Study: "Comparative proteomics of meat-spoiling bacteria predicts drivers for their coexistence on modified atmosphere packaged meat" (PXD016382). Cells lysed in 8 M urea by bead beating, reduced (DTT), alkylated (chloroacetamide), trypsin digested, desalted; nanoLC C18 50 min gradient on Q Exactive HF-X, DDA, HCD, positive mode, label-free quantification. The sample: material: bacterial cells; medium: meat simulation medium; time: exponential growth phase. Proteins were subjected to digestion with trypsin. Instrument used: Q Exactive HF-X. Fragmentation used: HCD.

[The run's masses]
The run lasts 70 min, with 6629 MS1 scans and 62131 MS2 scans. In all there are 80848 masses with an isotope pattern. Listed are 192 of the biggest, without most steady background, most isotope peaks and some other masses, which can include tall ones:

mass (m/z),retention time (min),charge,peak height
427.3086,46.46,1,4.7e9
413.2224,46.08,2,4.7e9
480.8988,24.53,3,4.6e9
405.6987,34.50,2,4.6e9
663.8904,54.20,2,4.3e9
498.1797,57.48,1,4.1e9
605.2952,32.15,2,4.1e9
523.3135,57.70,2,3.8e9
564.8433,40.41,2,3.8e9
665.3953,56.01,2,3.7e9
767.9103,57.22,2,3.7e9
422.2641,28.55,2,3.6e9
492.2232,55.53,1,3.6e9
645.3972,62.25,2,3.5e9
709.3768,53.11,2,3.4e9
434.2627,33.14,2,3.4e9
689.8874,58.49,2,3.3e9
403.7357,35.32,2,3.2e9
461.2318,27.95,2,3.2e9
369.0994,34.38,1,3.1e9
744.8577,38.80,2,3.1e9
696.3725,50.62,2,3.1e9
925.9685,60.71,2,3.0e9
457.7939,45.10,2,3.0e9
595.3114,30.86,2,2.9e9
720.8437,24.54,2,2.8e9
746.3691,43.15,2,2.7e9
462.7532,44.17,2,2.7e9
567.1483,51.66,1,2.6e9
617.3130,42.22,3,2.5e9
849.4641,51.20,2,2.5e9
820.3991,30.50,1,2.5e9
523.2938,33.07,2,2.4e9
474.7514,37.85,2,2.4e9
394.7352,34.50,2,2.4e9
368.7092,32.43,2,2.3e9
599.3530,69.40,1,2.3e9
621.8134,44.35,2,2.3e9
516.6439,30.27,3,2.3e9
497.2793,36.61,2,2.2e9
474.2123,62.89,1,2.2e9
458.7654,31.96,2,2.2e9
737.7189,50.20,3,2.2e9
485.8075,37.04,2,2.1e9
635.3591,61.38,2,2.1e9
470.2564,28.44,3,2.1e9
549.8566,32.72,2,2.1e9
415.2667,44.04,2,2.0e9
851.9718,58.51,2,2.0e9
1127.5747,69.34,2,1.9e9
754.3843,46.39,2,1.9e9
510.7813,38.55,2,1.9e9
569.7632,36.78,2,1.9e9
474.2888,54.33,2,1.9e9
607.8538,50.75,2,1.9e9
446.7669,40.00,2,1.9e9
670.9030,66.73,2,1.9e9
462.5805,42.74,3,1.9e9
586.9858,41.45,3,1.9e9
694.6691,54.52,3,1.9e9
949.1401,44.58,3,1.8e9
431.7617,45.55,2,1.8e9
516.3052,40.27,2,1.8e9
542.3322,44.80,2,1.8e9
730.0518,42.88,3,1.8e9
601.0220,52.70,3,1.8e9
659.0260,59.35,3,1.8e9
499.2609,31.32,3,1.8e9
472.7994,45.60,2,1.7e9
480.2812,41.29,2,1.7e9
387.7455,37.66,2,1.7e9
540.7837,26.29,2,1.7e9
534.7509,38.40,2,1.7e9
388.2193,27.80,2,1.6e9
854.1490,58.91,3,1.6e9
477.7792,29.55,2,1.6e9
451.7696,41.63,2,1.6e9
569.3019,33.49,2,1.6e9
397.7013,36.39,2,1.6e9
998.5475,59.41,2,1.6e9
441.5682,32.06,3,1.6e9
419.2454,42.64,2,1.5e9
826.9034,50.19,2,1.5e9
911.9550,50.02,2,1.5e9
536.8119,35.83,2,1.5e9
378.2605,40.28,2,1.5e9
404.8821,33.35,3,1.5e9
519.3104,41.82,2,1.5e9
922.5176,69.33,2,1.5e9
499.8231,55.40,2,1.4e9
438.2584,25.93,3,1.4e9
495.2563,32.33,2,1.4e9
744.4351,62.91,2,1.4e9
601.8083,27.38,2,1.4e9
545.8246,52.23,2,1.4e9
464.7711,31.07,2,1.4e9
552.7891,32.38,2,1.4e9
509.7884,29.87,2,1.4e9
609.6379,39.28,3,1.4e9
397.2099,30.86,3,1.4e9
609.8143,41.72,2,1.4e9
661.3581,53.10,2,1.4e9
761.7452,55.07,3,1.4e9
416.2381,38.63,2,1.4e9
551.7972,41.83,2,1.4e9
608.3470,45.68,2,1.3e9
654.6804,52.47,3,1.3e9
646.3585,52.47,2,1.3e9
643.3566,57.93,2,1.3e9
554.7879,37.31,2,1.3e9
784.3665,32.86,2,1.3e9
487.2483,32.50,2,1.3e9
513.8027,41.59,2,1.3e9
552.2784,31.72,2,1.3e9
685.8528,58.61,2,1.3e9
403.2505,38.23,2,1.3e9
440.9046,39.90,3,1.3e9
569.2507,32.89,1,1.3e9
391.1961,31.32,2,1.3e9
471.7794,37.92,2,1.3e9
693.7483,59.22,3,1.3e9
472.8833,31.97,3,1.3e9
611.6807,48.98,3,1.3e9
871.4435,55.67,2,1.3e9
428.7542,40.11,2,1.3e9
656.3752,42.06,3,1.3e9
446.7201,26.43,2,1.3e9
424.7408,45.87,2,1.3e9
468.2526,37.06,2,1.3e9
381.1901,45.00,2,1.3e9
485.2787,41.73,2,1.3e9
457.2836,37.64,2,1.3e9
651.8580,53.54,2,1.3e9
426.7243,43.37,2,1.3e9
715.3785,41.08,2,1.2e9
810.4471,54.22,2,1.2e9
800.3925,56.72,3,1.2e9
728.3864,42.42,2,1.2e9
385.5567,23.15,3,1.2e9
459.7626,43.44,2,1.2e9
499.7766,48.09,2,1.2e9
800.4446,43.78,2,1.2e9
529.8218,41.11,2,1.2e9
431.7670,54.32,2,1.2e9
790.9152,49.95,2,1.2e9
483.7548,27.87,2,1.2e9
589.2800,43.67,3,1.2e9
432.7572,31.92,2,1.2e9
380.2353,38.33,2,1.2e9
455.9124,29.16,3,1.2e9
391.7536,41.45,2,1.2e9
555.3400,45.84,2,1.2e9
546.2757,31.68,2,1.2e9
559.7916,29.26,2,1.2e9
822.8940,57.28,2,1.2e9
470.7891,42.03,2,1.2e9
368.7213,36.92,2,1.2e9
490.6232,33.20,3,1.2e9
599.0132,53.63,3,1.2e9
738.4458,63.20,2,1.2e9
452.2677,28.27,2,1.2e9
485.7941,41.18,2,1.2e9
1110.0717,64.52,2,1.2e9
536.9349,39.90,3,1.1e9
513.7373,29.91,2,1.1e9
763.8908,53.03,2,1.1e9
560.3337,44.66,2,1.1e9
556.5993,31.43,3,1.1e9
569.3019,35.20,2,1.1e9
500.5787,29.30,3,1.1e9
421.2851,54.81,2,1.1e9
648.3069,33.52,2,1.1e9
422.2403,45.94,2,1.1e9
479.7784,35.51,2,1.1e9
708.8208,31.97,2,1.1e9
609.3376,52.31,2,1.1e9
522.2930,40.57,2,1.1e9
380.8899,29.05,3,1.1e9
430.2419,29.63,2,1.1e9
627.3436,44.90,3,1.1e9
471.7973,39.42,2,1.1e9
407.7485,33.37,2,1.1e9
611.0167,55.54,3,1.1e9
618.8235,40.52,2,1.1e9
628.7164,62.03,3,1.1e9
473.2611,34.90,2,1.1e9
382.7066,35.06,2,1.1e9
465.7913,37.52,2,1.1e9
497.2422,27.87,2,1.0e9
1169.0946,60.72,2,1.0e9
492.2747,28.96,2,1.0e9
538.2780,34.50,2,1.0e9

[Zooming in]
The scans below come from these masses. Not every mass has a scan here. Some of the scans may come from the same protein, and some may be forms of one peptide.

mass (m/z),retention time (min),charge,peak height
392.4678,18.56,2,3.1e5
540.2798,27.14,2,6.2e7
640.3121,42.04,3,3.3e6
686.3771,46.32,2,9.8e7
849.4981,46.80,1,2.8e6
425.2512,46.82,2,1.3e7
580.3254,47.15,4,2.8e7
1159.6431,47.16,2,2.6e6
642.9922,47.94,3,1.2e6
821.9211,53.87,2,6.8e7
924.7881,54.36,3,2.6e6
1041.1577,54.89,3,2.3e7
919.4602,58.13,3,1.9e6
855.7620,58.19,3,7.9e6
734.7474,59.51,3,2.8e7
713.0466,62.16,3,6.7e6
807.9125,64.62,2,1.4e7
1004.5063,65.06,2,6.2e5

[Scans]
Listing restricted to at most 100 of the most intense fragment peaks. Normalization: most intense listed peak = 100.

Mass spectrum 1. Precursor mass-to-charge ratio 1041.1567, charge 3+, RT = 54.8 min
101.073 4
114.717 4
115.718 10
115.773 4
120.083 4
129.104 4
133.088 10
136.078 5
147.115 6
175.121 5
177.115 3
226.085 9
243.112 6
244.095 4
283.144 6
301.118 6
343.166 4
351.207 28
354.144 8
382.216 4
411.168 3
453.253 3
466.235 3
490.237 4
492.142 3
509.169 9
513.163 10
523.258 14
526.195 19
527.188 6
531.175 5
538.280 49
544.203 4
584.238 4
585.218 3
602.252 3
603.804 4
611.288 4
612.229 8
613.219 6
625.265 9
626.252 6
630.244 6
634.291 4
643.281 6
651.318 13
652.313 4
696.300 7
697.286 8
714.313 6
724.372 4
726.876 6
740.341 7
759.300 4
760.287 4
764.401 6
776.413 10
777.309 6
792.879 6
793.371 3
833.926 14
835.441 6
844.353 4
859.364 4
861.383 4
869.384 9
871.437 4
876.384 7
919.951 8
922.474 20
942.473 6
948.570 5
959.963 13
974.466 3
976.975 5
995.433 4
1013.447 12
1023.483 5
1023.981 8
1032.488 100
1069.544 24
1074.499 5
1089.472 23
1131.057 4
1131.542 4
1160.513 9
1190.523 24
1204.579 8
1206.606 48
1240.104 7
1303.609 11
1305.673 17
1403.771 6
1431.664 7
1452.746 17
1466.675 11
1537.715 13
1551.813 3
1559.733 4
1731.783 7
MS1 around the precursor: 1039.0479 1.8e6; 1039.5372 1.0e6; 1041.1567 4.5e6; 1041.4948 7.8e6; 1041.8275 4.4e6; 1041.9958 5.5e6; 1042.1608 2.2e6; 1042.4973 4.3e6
Peaks accounted for: 175.121 (y1 +R) | 538.280 (y4 +PHE) | 740.341 (y6 +SD) | 869.384 (y7 +E) | 1089.472 (y9 +GY) | 1190.523 (y10 +T) | 1303.609 (y11 +L) | 652.313 (y11++) | 1466.675 (y12 +Y) | 1537.715 (y13 +A) | 959.963 (y17++) | 1074.499 (y19++ +ND) | 1204.579 (y21++ +FI) | 1240.104 (y22++ +A) | 244.095 (b2 +EN) | 544.203 (b5 +QGD) | 643.281 (b6 +V) | 714.313 (b7 +A) | 861.383 (b8 +F) | 974.466 (b9 +I) | 226.085 (b2-H2O) | 354.144 (b3-H2O) | 411.168 (b4-H2O) | 526.195 (b5-H2O) | 625.265 (b6-H2O) | 626.252 (b6-NH3) | 696.300 (b7-H2O) | 697.286 (b7-NH3) | 844.353 (b8-NH3) | 283.144 (int(PAN)) | 343.166 (int(IND)) | 382.216 (int(PANV)) | 453.253 (int(PANVA)) | 490.237 (int(FIND)) | 101.073 (Q immonium) | 120.083 (F immonium) | 136.078 (Y immonium)
Plausible peptides:
* ENQGDVAFINDPANVAYLTGYESDPHER (0.99)
From: Xaa-Pro peptidase family protein (RAK27_06800, A0AAW9K7V1)
Probable second peptide in the scan: ENGDDVFVHFSAIQGDGFK [z=2] - 147.115 (y1) | 301.118 (b3) | 351.207 (y3) | 466.235 (y4) | 523.258 (y5) | 531.175 (b5) | 630.244 (b6) | 651.318 (y6) | 764.401 (y7) | 777.309 (b7) | 835.441 (y8) | 876.384 (b8) | 922.474 (y9) | 1013.447 (b9) | 1069.544 (y10) | 1160.513 (b10) | 1206.606 (y11) | 1305.673 (y12) | 1431.664 (b13) | 1452.746 (y13) | 1551.813 (y14) | 1559.733 (b14) | 1731.783 (b16)

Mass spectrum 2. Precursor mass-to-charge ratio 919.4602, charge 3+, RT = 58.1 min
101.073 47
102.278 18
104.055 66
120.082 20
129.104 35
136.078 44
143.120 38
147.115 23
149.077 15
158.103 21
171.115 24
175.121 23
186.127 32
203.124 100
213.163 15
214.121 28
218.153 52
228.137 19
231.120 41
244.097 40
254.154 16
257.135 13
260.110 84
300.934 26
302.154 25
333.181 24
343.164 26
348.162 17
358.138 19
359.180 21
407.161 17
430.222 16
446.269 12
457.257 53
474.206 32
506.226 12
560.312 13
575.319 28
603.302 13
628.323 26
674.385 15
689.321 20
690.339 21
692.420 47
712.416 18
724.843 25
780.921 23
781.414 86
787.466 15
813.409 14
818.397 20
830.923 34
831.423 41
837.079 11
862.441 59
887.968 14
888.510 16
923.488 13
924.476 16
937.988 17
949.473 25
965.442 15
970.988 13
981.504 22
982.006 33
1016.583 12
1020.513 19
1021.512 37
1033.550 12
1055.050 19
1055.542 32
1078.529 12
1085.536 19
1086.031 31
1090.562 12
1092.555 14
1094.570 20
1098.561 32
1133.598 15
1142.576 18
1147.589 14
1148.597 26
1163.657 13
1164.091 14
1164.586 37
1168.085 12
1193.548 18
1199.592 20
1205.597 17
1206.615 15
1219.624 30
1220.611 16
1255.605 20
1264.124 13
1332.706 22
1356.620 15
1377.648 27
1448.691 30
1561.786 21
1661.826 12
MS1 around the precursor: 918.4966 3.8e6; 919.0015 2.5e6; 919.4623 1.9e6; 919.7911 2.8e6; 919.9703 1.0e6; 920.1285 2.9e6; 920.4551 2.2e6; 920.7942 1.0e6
Peaks accounted for: 175.121 (y1 +R) | 457.257 (y4 +PGQ) | 628.323 (y6 +GN) | 862.441 (y8 +PH) | 949.473 (y9 +S) | 1020.513 (y10 +A) | 1205.597 (y12 +NA) | 603.302 (y12++) | 1377.648 (y14 +GD) | 689.321 (y14++) | 1448.691 (y15 +A) | 724.843 (y15++) | 1561.786 (y16 +L) | 830.923 (y17++ +V) | 937.988 (y19++ +TI) | 981.504 (y20++ +S) | 1055.050 (y21++ +F) | 1098.561 (y22++ +S) | 1164.091 (y23++ +M) | 171.115 (b2 +GI) | 302.154 (b3 +M) | 430.222 (b4 +Q) | 965.442 (b9-H2O) | 1078.529 (b10-H2O) | 143.120 (a2) | 244.097 (int(AGD)) | 358.138 (int(AGDN)) | 101.073 (Q immonium) | 104.055 (M immonium) | 120.082 (F immonium) | 831.423 (y17++ 13C) | 982.006 (y20++ 13C) | 1164.586 (y23++ 13C)
Plausible peptides:
* GIMQMSFSTIVLAGDNAASPHGNPGQR (0.99)
From: Xaa-Pro peptidase family protein (RAK27_06800, A0AAW9K7V1)

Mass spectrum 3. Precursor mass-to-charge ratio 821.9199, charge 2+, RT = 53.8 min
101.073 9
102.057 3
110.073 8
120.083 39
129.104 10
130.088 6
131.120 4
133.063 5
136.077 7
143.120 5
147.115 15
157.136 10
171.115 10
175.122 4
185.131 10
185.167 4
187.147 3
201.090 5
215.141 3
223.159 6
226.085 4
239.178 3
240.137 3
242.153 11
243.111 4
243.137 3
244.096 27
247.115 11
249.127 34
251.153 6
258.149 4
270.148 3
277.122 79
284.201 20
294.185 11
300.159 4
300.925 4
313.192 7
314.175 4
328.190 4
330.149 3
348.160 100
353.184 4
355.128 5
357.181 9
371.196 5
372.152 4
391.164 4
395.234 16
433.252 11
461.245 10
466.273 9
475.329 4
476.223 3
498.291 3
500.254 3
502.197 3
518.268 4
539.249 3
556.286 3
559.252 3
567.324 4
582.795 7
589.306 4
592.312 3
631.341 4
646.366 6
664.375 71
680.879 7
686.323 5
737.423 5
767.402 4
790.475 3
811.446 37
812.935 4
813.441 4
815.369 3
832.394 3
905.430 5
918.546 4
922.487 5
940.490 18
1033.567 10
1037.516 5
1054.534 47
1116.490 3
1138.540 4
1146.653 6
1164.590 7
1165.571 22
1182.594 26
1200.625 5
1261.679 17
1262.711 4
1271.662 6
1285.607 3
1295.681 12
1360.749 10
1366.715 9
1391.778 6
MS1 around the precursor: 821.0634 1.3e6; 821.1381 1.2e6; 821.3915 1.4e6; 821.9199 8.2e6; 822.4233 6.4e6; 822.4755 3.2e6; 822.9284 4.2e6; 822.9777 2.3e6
Peaks accounted for: 147.115 (y1 +K) | 294.185 (y2 +F) | 395.234 (y3 +T) | 466.273 (y4 +A) | 567.324 (y5 +T) | 664.375 (y6 +P) | 811.446 (y7 +F) | 940.490 (y8 +E) | 1054.534 (y9 +N) | 1182.594 (y10 +Q) | 1295.681 (y11 +L) | 1366.715 (y12 +A) | 277.122 (b2 +FE) | 348.160 (b3 +A) | 461.245 (b4 +L) | 589.306 (b5 +Q) | 832.394 (b7 +NE) | 129.104 (y1-H2O) | 130.088 (y1-NH3) | 646.366 (y6-H2O) | 922.487 (y8-H2O) | 1037.516 (y9-NH3) | 1164.590 (y10-H2O) | 1165.571 (y10-NH3) | 582.795 (y10-H2O++) | 330.149 (b3-H2O) | 686.323 (b6-NH3) | 815.369 (b7-NH3) | 249.127 (a2) | 433.252 (a4) | 157.136 (int(AL-CO)) | 185.131 (int(AL)) | 201.090 (int(EA)) | 226.085 (int(NE-H2O)) | 242.153 (int(LQ)) | 243.111 (int(QN)) | 244.096 (int(NE)) | 270.148 (int(PTA)) | 313.192 (int(ALQ)) | 314.175 (int(EAL)) | 371.196 (int(PTAT)) | 391.164 (int(NEF)) | 518.268 (int(PTATF)) | 101.073 (Q immonium) | 102.057 (E immonium) | 120.083 (F immonium)
Plausible peptides:
* FEALQNEFPTATFK (0.99)
From: Xaa-Pro peptidase family protein (RAK27_06800, A0AAW9K7V1)
Probable second peptide in the scan: GIIVDIDQTVDSIKK [z=2] - 171.115 (b2) | 284.201 (b3) | 475.329 (y4) | 790.475 (y7) | 1033.567 (y9) | 1146.653 (y10) | 1261.679 (y11) | 1360.749 (y12)

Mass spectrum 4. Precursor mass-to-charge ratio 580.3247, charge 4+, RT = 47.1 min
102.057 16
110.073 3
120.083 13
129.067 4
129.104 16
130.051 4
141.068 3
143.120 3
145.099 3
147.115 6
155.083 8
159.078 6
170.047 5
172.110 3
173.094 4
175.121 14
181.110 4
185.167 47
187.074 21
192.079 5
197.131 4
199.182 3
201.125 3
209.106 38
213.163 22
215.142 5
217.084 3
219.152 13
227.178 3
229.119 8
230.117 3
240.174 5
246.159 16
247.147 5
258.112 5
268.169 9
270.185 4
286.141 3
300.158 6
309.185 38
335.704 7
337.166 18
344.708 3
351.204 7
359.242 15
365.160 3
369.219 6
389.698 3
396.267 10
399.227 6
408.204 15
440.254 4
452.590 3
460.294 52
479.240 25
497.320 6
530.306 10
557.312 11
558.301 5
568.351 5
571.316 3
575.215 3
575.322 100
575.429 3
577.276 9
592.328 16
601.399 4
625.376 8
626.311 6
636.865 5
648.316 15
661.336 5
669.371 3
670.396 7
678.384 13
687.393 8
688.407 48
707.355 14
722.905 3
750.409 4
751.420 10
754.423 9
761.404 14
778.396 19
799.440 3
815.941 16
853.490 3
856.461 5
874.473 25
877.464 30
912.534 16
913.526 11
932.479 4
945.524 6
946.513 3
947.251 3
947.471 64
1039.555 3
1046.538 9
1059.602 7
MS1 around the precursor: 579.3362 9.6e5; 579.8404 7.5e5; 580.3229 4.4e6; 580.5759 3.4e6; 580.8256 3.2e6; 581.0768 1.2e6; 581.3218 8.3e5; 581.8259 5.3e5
Peaks accounted for: 175.121 (y1 +R) | 246.159 (y2 +A) | 359.242 (y3 +I) | 460.294 (y4 +T) | 575.322 (y5 +D) | 688.407 (y6 +L) | 344.708 (y6++) | 874.473 (y8 +GE) | 209.106 (b2 +AH) | 337.166 (b3 +Q) | 408.204 (b4 +A) | 479.240 (b5 +A) | 592.328 (b6 +L) | 707.355 (b7 +D) | 778.396 (b8 +A) | 389.698 (b8++) | 877.464 (b9 +V) | 636.865 (b13++) | 687.393 (b14++ +T) | 722.905 (b15++ +A) | 751.420 (b16++ +G) | 815.941 (b17++ +E) | 557.312 (y5-H2O) | 558.301 (y5-NH3) | 670.396 (y6-H2O) | 335.704 (y6-H2O++) | 799.440 (y7-H2O) | 856.461 (y8-H2O) | 571.316 (b12-H2O++) | 678.384 (b14-H2O++) | 181.110 (a2) | 129.067 (int(AG)) | 145.099 (int(TA-CO)) | 155.083 (int(PG)) | 159.078 (int(DA-CO)) | 173.094 (int(TA)) | 187.074 (int(DA)) | 197.131 (int(IT-H2O)) | 201.125 (int(LD-CO)) | 215.142 (int(IT)) | 217.084 (int(DT)) | 229.119 (int(LD)) | 230.117 (int(TAG)) | 258.112 (int(AGE)) | 268.169 (int(PGI)) | 286.141 (int(DAV)) | 300.158 (int(ALD)) | 369.219 (int(PGIT)) | 396.267 (int(AVKP)) | 440.254 (int(PGITA)) | 102.057 (E immonium) | 110.073 (H immonium)
Plausible peptides:
* AHQAALDAVKPGITAGELDTIAR (0.99)
From: Xaa-Pro peptidase family protein (RAK27_06800, A0AAW9K7V1)
Probable second peptide in the scan: IVGELASWER [z=2] - 213.163 (b2) | 270.185 (b3) | 399.227 (b4) | 577.276 (y4) | 648.316 (y5) | 761.404 (y6) | 947.471 (y8) | 1046.538 (y9)

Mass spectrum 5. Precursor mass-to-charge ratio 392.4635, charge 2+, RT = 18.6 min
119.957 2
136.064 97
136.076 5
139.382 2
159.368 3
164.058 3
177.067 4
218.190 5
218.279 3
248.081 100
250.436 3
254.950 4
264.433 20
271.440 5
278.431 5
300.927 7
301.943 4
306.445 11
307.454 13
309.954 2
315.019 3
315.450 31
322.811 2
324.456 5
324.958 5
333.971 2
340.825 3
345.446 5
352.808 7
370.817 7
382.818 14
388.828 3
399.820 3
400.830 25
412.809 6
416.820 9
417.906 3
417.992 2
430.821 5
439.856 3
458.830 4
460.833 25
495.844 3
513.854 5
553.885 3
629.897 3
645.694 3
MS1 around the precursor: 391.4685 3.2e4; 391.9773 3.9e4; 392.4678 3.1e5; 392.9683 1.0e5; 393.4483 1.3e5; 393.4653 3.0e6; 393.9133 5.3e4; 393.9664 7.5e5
Peaks accounted for: none
Plausible peptides: unidentified

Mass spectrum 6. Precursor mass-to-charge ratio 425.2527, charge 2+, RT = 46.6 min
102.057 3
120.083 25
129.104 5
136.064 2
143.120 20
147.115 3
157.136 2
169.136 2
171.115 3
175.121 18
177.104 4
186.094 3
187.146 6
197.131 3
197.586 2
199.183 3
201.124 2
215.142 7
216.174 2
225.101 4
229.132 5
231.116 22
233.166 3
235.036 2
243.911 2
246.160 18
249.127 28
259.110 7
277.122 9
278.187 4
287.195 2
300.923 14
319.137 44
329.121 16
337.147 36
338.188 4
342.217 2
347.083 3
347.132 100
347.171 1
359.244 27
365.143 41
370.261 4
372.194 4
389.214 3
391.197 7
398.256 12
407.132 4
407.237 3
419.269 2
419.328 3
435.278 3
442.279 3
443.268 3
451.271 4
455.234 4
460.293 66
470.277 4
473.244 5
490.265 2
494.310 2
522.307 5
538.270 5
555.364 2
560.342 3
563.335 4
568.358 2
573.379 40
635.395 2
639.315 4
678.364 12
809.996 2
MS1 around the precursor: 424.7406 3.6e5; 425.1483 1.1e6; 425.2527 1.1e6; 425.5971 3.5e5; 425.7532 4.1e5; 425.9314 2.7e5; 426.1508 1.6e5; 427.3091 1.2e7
Peaks accounted for: 175.121 (y1 +R) | 246.160 (y2 +A) | 359.244 (y3 +L) | 460.293 (y4 +T) | 573.379 (y5 +L) | 287.195 (y5++) | 277.122 (b2 +EF) | 229.132 (y2-NH3) | 342.217 (y3-NH3) | 442.279 (y4-H2O) | 443.268 (y4-NH3) | 555.364 (y5-H2O) | 278.187 (y5-H2O++) | 259.110 (b2-H2O) | 372.194 (b3-H2O) | 473.244 (b4-H2O) | 102.057 (a1) | 249.127 (a2) | 120.083 (F immonium)
Plausible peptides:
* EFLTLAR (0.99)
From: Xaa-Pro peptidase family protein (RAK27_06800, A0AAW9K7V1)
Probable second peptide in the scan: SHILAITFSER [z=3] - 225.101 (b2) | 338.188 (b3) | 391.197 (y3) | 451.271 (b4) | 522.307 (b5) | 538.270 (y4) | 635.395 (b6) | 639.315 (y5)

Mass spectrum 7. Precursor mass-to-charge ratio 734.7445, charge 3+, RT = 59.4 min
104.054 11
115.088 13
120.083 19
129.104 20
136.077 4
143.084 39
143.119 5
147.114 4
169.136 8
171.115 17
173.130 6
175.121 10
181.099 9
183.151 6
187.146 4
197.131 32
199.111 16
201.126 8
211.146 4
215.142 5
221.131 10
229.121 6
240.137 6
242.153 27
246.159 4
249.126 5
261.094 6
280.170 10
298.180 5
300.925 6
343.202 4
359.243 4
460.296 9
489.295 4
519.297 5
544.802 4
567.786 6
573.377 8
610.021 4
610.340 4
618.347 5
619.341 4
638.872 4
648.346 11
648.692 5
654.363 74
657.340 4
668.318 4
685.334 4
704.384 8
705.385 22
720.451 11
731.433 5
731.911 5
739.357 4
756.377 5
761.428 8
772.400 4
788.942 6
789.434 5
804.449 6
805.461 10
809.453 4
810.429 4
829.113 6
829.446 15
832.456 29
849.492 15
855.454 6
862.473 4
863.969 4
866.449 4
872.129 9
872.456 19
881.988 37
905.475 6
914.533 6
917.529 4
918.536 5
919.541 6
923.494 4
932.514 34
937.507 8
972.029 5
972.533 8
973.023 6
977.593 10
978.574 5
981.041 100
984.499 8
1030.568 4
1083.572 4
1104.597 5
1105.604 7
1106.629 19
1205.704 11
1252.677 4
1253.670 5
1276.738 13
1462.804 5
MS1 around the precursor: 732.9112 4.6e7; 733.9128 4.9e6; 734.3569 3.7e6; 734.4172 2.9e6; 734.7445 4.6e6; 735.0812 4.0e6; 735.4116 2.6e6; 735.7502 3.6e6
Compared with scan 6, this peptide measures about 1352.72 Da heavier. Recurring here: that scan's y1, y2, y3, y4 and y5.
Peaks accounted for: 175.121 (y1 +R) | 246.159 (y2 +A) | 359.243 (y3 +L) | 460.296 (y4 +T) | 573.377 (y5 +L) | 720.451 (y6 +F) | 849.492 (y7 +E) | 977.593 (y8 +K) | 489.295 (y8++) | 1106.629 (y9 +E) | 1205.704 (y10 +V) | 1276.738 (y11 +A) | 638.872 (y11++) | 1462.804 (y12 +W) | 731.911 (y12++) | 788.942 (y13++ +N) | 832.456 (y14++ +S) | 881.988 (y15++ +V) | 932.514 (y16++ +T) | 981.041 (y17++ +P) | 654.363 (y17+++) | 1030.568 (y18++ +V) | 143.084 (b2 +AA) | 242.153 (b3 +V) | 923.494 (y16-H2O++) | 972.029 (y17-H2O++) | 972.533 (y17-NH3++) | 115.088 (a2) | 143.119 (int(AV-CO)) | 169.136 (int(VP-CO)) | 171.115 (int(AV)) | 173.130 (int(TV-CO)) | 181.099 (int(PT-H2O)) | 187.146 (int(LT-CO)) | 197.131 (int(VP)) | 199.111 (int(PT)) | 201.126 (int(TV)) | 215.142 (int(LT)) | 229.121 (int(VE)) | 280.170 (int(VPT-H2O)) | 298.180 (int(VPT)) | 685.334 (int(PTVSNW)) | 120.083 (F immonium)
Plausible peptides:
* AAVPTVSNWAVEKEFLTLAR (0.99)
From: Xaa-Pro peptidase family protein (RAK27_06800, A0AAW9K7V1)

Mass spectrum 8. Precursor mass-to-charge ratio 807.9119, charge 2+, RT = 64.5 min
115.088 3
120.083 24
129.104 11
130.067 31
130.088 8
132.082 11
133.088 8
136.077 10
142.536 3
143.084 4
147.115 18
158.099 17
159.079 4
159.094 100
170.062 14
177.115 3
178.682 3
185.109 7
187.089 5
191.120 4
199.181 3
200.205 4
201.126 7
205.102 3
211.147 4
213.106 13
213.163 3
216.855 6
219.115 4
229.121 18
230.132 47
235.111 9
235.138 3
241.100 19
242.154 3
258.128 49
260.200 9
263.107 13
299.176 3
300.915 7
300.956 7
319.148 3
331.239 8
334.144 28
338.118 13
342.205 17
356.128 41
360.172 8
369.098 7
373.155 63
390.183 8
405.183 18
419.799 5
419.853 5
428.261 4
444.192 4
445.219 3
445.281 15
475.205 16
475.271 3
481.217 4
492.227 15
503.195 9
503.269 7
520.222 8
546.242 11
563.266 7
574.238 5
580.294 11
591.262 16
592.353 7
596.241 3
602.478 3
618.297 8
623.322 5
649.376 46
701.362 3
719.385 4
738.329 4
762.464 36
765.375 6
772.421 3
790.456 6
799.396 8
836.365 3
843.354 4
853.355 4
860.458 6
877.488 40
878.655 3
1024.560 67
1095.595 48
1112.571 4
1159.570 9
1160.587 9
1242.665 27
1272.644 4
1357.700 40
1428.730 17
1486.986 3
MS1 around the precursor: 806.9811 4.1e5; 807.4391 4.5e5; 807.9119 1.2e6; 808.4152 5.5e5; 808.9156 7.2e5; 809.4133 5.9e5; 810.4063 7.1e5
Peaks accounted for: 147.115 (y1 +K) | 260.200 (y2 +I) | 331.239 (y3 +A) | 445.281 (y4 +N) | 592.353 (y5 +F) | 649.376 (y6 +G) | 877.488 (y8 +EV) | 1024.560 (y9 +F) | 1095.595 (y10 +A) | 1242.665 (y11 +F) | 1357.700 (y12 +D) | 1428.730 (y13 +A) | 258.128 (b2 +WA) | 373.155 (b3 +D) | 520.222 (b4 +F) | 591.262 (b5 +A) | 738.329 (b6 +F) | 129.104 (y1-H2O) | 130.088 (y1-NH3) | 428.261 (y4-NH3) | 860.458 (y8-NH3) | 230.132 (a2) | 492.227 (a4) | 563.266 (a5) | 799.396 (precursor-NH3++) | 191.120 (int(FA-CO)) | 201.126 (int(EV-CO)) | 219.115 (int(FA)) | 229.121 (int(EV)) | 235.111 (int(DF-CO)) | 263.107 (int(DF)) | 299.176 (int(NAI)) | 334.144 (int(ADF)) | 390.183 (int(GFNA)) | 405.183 (int(ADFA)) | 481.217 (int(DFAF)) | 120.083 (F immonium) | 159.094 (W immonium)
Plausible peptides:
* WADFAFEVGFNAIK (0.99)
From: a variant or close relative of Xaa-Pro peptidase family protein (RAK27_06800, A0AAW9K7V1)

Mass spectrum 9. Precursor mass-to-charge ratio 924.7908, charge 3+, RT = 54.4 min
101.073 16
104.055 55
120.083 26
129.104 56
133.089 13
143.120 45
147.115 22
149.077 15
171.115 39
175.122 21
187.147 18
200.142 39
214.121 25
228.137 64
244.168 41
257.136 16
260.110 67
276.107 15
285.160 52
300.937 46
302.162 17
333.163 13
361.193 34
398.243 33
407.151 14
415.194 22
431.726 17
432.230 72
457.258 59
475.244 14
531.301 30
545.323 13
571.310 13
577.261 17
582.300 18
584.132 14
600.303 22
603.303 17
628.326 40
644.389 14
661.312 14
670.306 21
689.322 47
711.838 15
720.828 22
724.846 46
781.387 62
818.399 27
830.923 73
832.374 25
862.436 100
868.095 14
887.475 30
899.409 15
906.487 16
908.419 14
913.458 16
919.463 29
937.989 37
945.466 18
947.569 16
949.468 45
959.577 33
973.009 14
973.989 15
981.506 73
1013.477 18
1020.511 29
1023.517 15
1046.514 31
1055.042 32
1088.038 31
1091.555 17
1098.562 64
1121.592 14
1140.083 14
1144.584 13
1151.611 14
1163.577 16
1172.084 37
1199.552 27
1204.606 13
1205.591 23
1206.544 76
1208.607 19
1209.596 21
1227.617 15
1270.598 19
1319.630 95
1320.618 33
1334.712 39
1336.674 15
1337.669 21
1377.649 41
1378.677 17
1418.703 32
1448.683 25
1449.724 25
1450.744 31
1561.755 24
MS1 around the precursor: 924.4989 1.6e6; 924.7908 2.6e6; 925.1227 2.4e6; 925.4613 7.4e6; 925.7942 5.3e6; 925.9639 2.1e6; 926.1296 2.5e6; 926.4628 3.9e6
Relative to scan 2, the neutral mass is about 15.99 Da heavier. The peaks in common include scan 2's y15, y15++, y16, y17++, y19++, y20++, y21++ and y22++. Shifted by that mass, divided by the ion's charge: that scan's y23++ to 1172.084.
Peaks accounted for: 175.122 (y1 +R) | 457.258 (y4 +PGQ) | 571.310 (y5 +N) | 628.326 (y6 +G) | 862.436 (y8 +PH) | 431.726 (y8++) | 949.468 (y9 +S) | 475.244 (y9++) | 1020.511 (y10 +A) | 1091.555 (y11 +A) | 1205.591 (y12 +N) | 603.303 (y12++) | 1320.618 (y13 +D) | 1377.649 (y14 +G) | 689.322 (y14++) | 1448.683 (y15 +A) | 724.846 (y15++) | 1561.755 (y16 +L) | 781.387 (y16++) | 830.923 (y17++ +V) | 887.475 (y18++ +I) | 937.989 (y19++ +T) | 981.506 (y20++ +S) | 1055.042 (y21++ +F) | 1098.562 (y22++ +S) | 1172.084 (y23++ +M(ox)) | 171.115 (b2 +GI) | 302.162 (b3 +M) | 577.261 (b5 +QM(ox)) | 1140.083 (y23-CH4SO++) | 1163.577 (y23-NH3++) | 1378.677 (b13-NH3) | 143.120 (a2) | 101.073 (Q immonium) | 104.055 (M immonium) | 120.083 (F immonium)
Plausible peptides:
* GIMQM(ox)SFSTIVLAGDNAASPHGNPGQR (0.98)
From: Xaa-Pro peptidase family protein (RAK27_06800, A0AAW9K7V1)

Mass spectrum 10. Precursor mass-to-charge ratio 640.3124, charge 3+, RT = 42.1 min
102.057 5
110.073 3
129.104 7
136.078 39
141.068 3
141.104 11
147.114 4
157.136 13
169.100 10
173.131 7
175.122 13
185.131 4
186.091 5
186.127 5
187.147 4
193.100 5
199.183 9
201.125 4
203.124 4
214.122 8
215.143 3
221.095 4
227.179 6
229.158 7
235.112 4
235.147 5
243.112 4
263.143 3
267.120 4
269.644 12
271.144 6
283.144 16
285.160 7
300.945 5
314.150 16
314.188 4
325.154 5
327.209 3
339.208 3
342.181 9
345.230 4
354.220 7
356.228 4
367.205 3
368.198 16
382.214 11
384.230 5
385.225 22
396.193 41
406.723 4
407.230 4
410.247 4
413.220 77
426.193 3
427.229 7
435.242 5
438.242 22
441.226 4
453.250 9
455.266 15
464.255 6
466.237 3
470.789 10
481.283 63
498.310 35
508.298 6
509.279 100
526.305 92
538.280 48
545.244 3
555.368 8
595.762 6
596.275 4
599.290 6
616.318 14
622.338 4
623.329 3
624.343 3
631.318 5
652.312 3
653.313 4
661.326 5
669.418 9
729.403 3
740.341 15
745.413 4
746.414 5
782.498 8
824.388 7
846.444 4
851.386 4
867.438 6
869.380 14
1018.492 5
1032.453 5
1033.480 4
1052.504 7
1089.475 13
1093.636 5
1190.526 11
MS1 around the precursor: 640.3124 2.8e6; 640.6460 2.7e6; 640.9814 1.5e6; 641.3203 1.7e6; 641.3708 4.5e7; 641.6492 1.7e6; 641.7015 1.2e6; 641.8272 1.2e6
Compared with scan 1, this peptide measures about 1202.53 Da lighter. The peaks in common include scan 1's y1, y4, y6, y7, y9, y10 and y11++.
Peaks accounted for: 175.122 (y1 +R) | 441.226 (y3 +HE) | 538.280 (y4 +P) | 269.644 (y4++) | 653.313 (y5 +D) | 740.341 (y6 +S) | 869.380 (y7 +E) | 1032.453 (y8 +Y) | 1089.475 (y9 +G) | 545.244 (y9++) | 1190.526 (y10 +T) | 595.762 (y10++) | 652.312 (y11++ +L) | 169.100 (b2 +PA) | 283.144 (b3 +N) | 382.214 (b4 +V) | 453.250 (b5 +A) | 616.318 (b6 +Y) | 729.403 (b7 +L) | 426.193 (y7-H2O++) | 435.242 (b5-H2O) | 599.290 (b6-NH3) | 141.104 (a2) | 354.220 (a4) | 285.160 (int(ANV)) | 102.057 (E immonium) | 110.073 (H immonium) | 136.078 (Y immonium)
Plausible peptides:
* PANVAYLTGYESDPHER (0.99)
From: Xaa-Pro peptidase family protein (RAK27_06800, A0AAW9K7V1)

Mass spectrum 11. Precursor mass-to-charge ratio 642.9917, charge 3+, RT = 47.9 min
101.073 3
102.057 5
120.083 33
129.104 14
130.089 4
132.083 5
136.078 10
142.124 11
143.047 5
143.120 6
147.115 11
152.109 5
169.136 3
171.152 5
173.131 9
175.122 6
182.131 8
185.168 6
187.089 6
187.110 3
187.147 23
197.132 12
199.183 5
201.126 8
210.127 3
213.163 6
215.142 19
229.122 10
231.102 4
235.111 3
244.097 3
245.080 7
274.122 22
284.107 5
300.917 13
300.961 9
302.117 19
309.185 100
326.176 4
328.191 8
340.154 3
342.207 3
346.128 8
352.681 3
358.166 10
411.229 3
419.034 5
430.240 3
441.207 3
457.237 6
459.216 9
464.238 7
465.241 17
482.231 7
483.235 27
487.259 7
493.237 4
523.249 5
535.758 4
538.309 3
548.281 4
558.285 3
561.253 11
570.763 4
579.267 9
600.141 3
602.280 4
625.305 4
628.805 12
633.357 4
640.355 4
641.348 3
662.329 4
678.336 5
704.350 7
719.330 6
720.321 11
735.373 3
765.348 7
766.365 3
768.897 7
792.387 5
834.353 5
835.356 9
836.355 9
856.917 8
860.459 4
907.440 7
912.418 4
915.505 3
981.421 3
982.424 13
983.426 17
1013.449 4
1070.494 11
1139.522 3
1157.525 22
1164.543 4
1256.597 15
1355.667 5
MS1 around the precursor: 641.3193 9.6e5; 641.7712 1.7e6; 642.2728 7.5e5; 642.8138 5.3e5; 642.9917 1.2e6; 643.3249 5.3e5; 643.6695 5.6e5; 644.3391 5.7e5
Peaks accounted for: none
Plausible peptides: not identified

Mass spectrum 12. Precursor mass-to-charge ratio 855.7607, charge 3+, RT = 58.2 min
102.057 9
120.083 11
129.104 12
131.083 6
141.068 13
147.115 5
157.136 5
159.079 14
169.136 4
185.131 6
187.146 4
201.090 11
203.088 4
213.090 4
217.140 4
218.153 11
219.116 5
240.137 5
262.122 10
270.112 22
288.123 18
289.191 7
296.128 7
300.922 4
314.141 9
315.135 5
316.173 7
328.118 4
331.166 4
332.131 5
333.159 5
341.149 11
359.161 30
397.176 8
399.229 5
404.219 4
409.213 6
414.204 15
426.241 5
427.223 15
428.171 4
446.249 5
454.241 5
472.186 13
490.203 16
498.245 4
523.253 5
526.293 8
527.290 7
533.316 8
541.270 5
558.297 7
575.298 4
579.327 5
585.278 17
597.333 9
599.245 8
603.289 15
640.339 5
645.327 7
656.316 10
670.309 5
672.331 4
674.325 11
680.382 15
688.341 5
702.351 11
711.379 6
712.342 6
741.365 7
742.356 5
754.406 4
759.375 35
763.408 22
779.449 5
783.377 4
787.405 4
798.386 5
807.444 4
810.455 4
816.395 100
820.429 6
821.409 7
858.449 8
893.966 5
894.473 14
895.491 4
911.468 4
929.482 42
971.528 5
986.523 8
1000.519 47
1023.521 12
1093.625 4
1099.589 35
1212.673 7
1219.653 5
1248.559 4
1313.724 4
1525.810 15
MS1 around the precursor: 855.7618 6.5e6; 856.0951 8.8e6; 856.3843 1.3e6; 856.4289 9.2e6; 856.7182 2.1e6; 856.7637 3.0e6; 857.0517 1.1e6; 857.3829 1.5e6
Peaks accounted for: none
Plausible peptides: no peptide assigned

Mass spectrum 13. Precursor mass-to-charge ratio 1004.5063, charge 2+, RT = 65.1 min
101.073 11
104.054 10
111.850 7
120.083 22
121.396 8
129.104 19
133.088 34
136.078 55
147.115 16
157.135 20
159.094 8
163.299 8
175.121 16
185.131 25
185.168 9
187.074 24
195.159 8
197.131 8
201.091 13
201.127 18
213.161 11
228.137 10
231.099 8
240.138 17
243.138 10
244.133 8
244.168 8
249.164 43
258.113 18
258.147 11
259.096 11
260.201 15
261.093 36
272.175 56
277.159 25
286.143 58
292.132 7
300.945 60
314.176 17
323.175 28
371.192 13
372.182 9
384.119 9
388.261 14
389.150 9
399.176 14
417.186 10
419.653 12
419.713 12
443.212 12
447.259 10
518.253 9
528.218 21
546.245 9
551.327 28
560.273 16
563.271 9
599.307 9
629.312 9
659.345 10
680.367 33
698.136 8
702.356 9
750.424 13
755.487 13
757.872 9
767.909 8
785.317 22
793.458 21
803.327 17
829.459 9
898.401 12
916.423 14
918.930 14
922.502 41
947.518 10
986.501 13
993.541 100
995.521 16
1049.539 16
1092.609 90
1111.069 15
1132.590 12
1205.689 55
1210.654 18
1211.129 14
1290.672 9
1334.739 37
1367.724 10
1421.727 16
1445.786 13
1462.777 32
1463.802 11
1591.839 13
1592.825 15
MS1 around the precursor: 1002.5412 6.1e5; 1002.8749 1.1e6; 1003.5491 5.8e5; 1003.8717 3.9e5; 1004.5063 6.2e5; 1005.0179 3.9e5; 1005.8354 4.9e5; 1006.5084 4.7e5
Peaks accounted for: 147.115 (y1 +K) | 260.201 (y2 +L) | 388.261 (y3 +Q) | 551.327 (y4 +Y) | 680.367 (y5 +E) | 793.458 (y6 +I) | 922.502 (y7 +E) | 993.541 (y8 +A) | 1092.609 (y9 +V) | 1205.689 (y10 +I) | 1334.739 (y11 +E) | 1591.839 (y13 +EQ) | 187.074 (b2 +EG) | 286.143 (b3 +V) | 417.186 (b4 +M) | 803.327 (b7 +EQE) | 916.423 (b8 +I) | 129.104 (y1-H2O) | 1445.786 (y12-NH3) | 399.176 (b4-H2O) | 528.218 (b5-H2O) | 785.317 (b7-H2O) | 898.401 (b8-H2O) | 258.147 (a3) | 185.168 (int(IV-CO)) | 201.091 (int(AE)) | 213.161 (int(IV)) | 243.138 (int(EI)) | 258.113 (int(EQ)) | 261.093 (int(ME)) | 292.132 (int(YQ)) | 314.176 (int(AEI)) | 372.182 (int(EIE)) | 101.073 (Q immonium) | 104.054 (M immonium) | 136.078 (Y immonium)
Plausible peptides:
* EGVMEQEIVAEIEYQLK (0.90)
From: Xaa-Pro peptidase family protein (RAK27_06800, A0AAW9K7V1)

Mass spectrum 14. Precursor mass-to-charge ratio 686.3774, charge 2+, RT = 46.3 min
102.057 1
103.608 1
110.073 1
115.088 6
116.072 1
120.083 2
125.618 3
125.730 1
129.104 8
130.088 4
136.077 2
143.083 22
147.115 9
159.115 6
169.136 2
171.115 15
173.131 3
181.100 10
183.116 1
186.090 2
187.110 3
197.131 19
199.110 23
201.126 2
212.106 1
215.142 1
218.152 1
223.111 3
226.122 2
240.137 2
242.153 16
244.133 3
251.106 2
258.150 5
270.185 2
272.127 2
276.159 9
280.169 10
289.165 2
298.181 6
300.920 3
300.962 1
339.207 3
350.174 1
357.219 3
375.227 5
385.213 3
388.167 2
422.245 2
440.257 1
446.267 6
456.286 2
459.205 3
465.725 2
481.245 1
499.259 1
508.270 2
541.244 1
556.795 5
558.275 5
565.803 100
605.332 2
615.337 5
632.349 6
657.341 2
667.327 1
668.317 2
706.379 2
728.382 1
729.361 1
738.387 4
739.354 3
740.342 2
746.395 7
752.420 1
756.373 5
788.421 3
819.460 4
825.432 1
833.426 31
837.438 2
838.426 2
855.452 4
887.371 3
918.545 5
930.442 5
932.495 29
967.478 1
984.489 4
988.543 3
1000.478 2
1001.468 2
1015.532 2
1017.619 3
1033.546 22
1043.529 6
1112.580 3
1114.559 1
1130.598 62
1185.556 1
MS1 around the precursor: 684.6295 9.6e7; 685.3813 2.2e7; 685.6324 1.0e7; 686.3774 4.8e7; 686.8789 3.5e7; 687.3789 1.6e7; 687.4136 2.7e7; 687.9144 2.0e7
Relative to scan 7, this peptide measures about 830.47 Da lighter. The peaks in common include that scan's b2 and b3. Shifted by that mass, divided by the ion's charge: scan 7's y9 to 276.159 (y2 here), y10 to 375.227 (y3 here), y11 to 446.267 (y4 here), y17++ to 565.803 (y10++ here), y18++ to 615.337 (y11++ here).
Peaks accounted for: 147.115 (y1 +K) | 276.159 (y2 +E) | 375.227 (y3 +V) | 446.267 (y4 +A) | 632.349 (y5 +W) | 746.395 (y6 +N) | 833.426 (y7 +S) | 932.495 (y8 +V) | 1033.546 (y9 +T) | 1130.598 (y10 +P) | 565.803 (y10++) | 615.337 (y11++ +V) | 143.083 (b2 +AA) | 242.153 (b3 +V) | 339.207 (b4 +P) | 440.257 (b5 +T) | 129.104 (y1-H2O) | 130.088 (y1-NH3) | 258.150 (y2-H2O) | 357.219 (y3-H2O) | 728.382 (y6-H2O) | 729.361 (y6-NH3) | 1015.532 (y9-H2O) | 508.270 (y9-H2O++) | 1112.580 (y10-H2O) | 556.795 (y10-H2O++) | 422.245 (b5-H2O) | 115.088 (a2) | 159.115 (int(VS-CO)) | 169.136 (int(VP-CO)) | 171.115 (int(AV)) | 173.131 (int(TV-CO)) | 181.100 (int(PT-H2O)) | 183.116 (int(TV-H2O)) | 187.110 (int(VS)) | 197.131 (int(VP)) | 199.110 (int(PT)) | 201.126 (int(TV)) | 280.169 (int(VPT-H2O)) | 298.181 (int(VPT)) | 385.213 (int(PTVS)) | 388.167 (int(SNW)) | 459.205 (int(SNWA)) | 499.259 (int(PTVSN)) | 102.057 (E immonium)
Plausible peptides:
* AAVPTVSNWAVEK (0.99)
From: Xaa-Pro peptidase family protein (RAK27_06800, A0AAW9K7V1)

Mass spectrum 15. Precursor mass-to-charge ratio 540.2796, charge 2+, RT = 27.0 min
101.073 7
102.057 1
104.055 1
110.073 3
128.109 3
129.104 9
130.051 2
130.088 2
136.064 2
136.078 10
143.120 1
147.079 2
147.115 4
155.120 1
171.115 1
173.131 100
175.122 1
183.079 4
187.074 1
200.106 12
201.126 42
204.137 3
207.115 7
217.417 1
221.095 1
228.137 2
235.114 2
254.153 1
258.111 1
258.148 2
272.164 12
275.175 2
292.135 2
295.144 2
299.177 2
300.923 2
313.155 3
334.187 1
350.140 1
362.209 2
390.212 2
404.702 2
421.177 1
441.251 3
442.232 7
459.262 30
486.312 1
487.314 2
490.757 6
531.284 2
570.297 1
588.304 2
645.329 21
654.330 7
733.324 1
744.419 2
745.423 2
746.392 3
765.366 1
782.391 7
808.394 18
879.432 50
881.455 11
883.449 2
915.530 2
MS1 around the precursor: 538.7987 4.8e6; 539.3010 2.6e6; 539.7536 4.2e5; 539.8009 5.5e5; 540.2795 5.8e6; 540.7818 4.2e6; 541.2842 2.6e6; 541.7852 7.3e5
Peaks accounted for: 147.115 (y1 +K) | 275.175 (y2 +Q) | 362.209 (y3 +S) | 459.262 (y4 +P) | 588.304 (y5 +E) | 645.329 (y6 +G) | 808.394 (y7 +Y) | 404.702 (y7++) | 879.432 (y8 +A) | 201.126 (b2 +TV) | 272.164 (b3 +A) | 129.104 (y1-H2O) | 130.088 (y1-NH3) | 258.148 (y2-NH3) | 441.251 (y4-H2O) | 442.232 (y4-NH3) | 570.297 (y5-H2O) | 254.153 (b3-H2O) | 173.131 (a2) | 143.120 (int(VA-CO)) | 171.115 (int(VA)) | 187.074 (int(GE)) | 221.095 (int(YG)) | 292.135 (int(AYG)) | 295.144 (int(PSQ-H2O)) | 313.155 (int(PSQ)) | 350.140 (int(YGE)) | 421.177 (int(AYGE)) | 101.073 (Q immonium) | 102.057 (E immonium) | 136.078 (Y immonium)
Plausible peptides:
* TVAYGEPSQK (0.99)
From: Xaa-Pro peptidase family protein (RAK27_06800, A0AAW9K7V1)
Probable second peptide in the scan: AQVQYTGTGR [z=2] - 175.122 (y1) | 200.106 (b2) | 299.177 (b3) | 390.212 (y4) | 654.330 (y6) | 782.391 (y7) | 881.455 (y8)

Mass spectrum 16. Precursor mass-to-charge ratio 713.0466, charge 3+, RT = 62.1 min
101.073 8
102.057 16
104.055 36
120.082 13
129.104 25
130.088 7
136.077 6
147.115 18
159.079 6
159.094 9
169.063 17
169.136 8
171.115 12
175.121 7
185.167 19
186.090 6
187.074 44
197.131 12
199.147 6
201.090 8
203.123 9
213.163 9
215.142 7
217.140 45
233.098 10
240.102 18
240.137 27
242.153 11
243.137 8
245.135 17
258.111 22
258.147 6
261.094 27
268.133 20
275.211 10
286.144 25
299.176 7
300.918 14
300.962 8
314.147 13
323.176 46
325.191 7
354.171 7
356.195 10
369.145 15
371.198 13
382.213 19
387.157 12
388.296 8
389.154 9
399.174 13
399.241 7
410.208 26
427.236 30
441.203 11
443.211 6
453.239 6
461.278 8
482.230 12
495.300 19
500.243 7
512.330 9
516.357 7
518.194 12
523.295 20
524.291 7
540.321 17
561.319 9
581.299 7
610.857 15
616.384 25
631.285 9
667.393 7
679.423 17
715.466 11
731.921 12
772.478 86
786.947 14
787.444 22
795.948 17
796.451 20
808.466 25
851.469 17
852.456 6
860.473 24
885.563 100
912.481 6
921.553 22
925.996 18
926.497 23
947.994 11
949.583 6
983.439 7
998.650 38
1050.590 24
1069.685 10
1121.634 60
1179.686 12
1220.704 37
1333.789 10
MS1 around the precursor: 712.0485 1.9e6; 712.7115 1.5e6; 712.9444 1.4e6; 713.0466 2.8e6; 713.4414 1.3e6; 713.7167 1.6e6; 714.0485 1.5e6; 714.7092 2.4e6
Peaks accounted for: 147.115 (y1 +K) | 275.211 (y2 +K) | 388.296 (y3 +L) | 516.357 (y4 +Q) | 679.423 (y5 +Y) | 808.466 (y6 +E) | 921.553 (y7 +I) | 461.278 (y7++) | 1050.590 (y8 +E) | 1121.634 (y9 +A) | 561.319 (y9++) | 1220.704 (y10 +V) | 610.857 (y10++) | 1333.789 (y11 +I) | 667.393 (y11++) | 731.921 (y12++ +E) | 795.948 (y13++ +Q) | 860.473 (y14++ +E) | 925.996 (y15++ +M) | 187.074 (b2 +EG) | 286.144 (b3 +V) | 129.104 (y1-H2O) | 130.088 (y1-NH3) | 786.947 (y13-H2O++) | 787.444 (y13-NH3++) | 851.469 (y14-H2O++) | 169.063 (b2-H2O) | 268.133 (b3-H2O) | 399.174 (b4-H2O) | 102.057 (a1) | 159.079 (a2) | 258.147 (a3) | 369.145 (int(EQE-H2O)) | 371.198 (int(QEI)) | 387.157 (int(EQE)) | 389.154 (int(MEQ)) | 500.243 (int(EQEI)) | 518.194 (int(MEQE)) | 101.073 (Q immonium) | 104.055 (M immonium) | 136.077 (Y immonium) | 796.451 (y13++ 13C) | 926.497 (y15++ 13C)
Plausible peptides:
* EGVMEQEIVAEIEYQLKK picked at isotope +1 (0.99)
From: Xaa-Pro peptidase family protein (RAK27_06800, A0AAW9K7V1)

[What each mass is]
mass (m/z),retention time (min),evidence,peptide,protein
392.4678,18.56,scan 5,unassigned,-
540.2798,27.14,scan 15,TVAYGEPSQK,Xaa-Pro peptidase family protein (A0AAW9K7V1)
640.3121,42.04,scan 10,PANVAYLTGYESDPHER,Xaa-Pro peptidase family protein (A0AAW9K7V1)
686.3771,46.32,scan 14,AAVPTVSNWAVEK,Xaa-Pro peptidase family protein (A0AAW9K7V1)
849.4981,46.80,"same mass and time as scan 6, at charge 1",EFLTLAR,Xaa-Pro peptidase family protein (A0AAW9K7V1)
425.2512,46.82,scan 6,EFLTLAR,Xaa-Pro peptidase family protein (A0AAW9K7V1)
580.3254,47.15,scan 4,AHQAALDAVKPGITAGELDTIAR,Xaa-Pro peptidase family protein (A0AAW9K7V1)
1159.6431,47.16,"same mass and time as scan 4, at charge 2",AHQAALDAVKPGITAGELDTIAR,Xaa-Pro peptidase family protein (A0AAW9K7V1)
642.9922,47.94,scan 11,unassigned,-
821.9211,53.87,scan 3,FEALQNEFPTATFK,Xaa-Pro peptidase family protein (A0AAW9K7V1)
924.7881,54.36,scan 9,GIMQM(ox)SFSTIVLAGDNAASPHGNPGQR,Xaa-Pro peptidase family protein (A0AAW9K7V1)
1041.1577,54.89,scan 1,ENQGDVAFINDPANVAYLTGYESDPHER,Xaa-Pro peptidase family protein (A0AAW9K7V1)
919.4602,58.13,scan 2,GIMQMSFSTIVLAGDNAASPHGNPGQR,Xaa-Pro peptidase family protein (A0AAW9K7V1)
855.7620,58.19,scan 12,unassigned,-
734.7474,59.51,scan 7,AAVPTVSNWAVEKEFLTLAR,Xaa-Pro peptidase family protein (A0AAW9K7V1)
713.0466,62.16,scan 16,EGVMEQEIVAEIEYQLKK picked at isotope +1,Xaa-Pro peptidase family protein (A0AAW9K7V1)
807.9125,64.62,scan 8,WADFAFEVGFNAIK,a variant or close relative of Xaa-Pro peptidase family protein (A0AAW9K7V1)
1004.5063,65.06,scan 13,EGVMEQEIVAEIEYQLK,Xaa-Pro peptidase family protein (A0AAW9K7V1)

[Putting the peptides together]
- Scans 1, 2, 3, 4, 6, 7, 8, 9, 10, 13, 14, 15 and 16: 12 peptides of Xaa-Pro peptidase family protein (RAK27_06800, A0AAW9K7V1) or of its close relatives.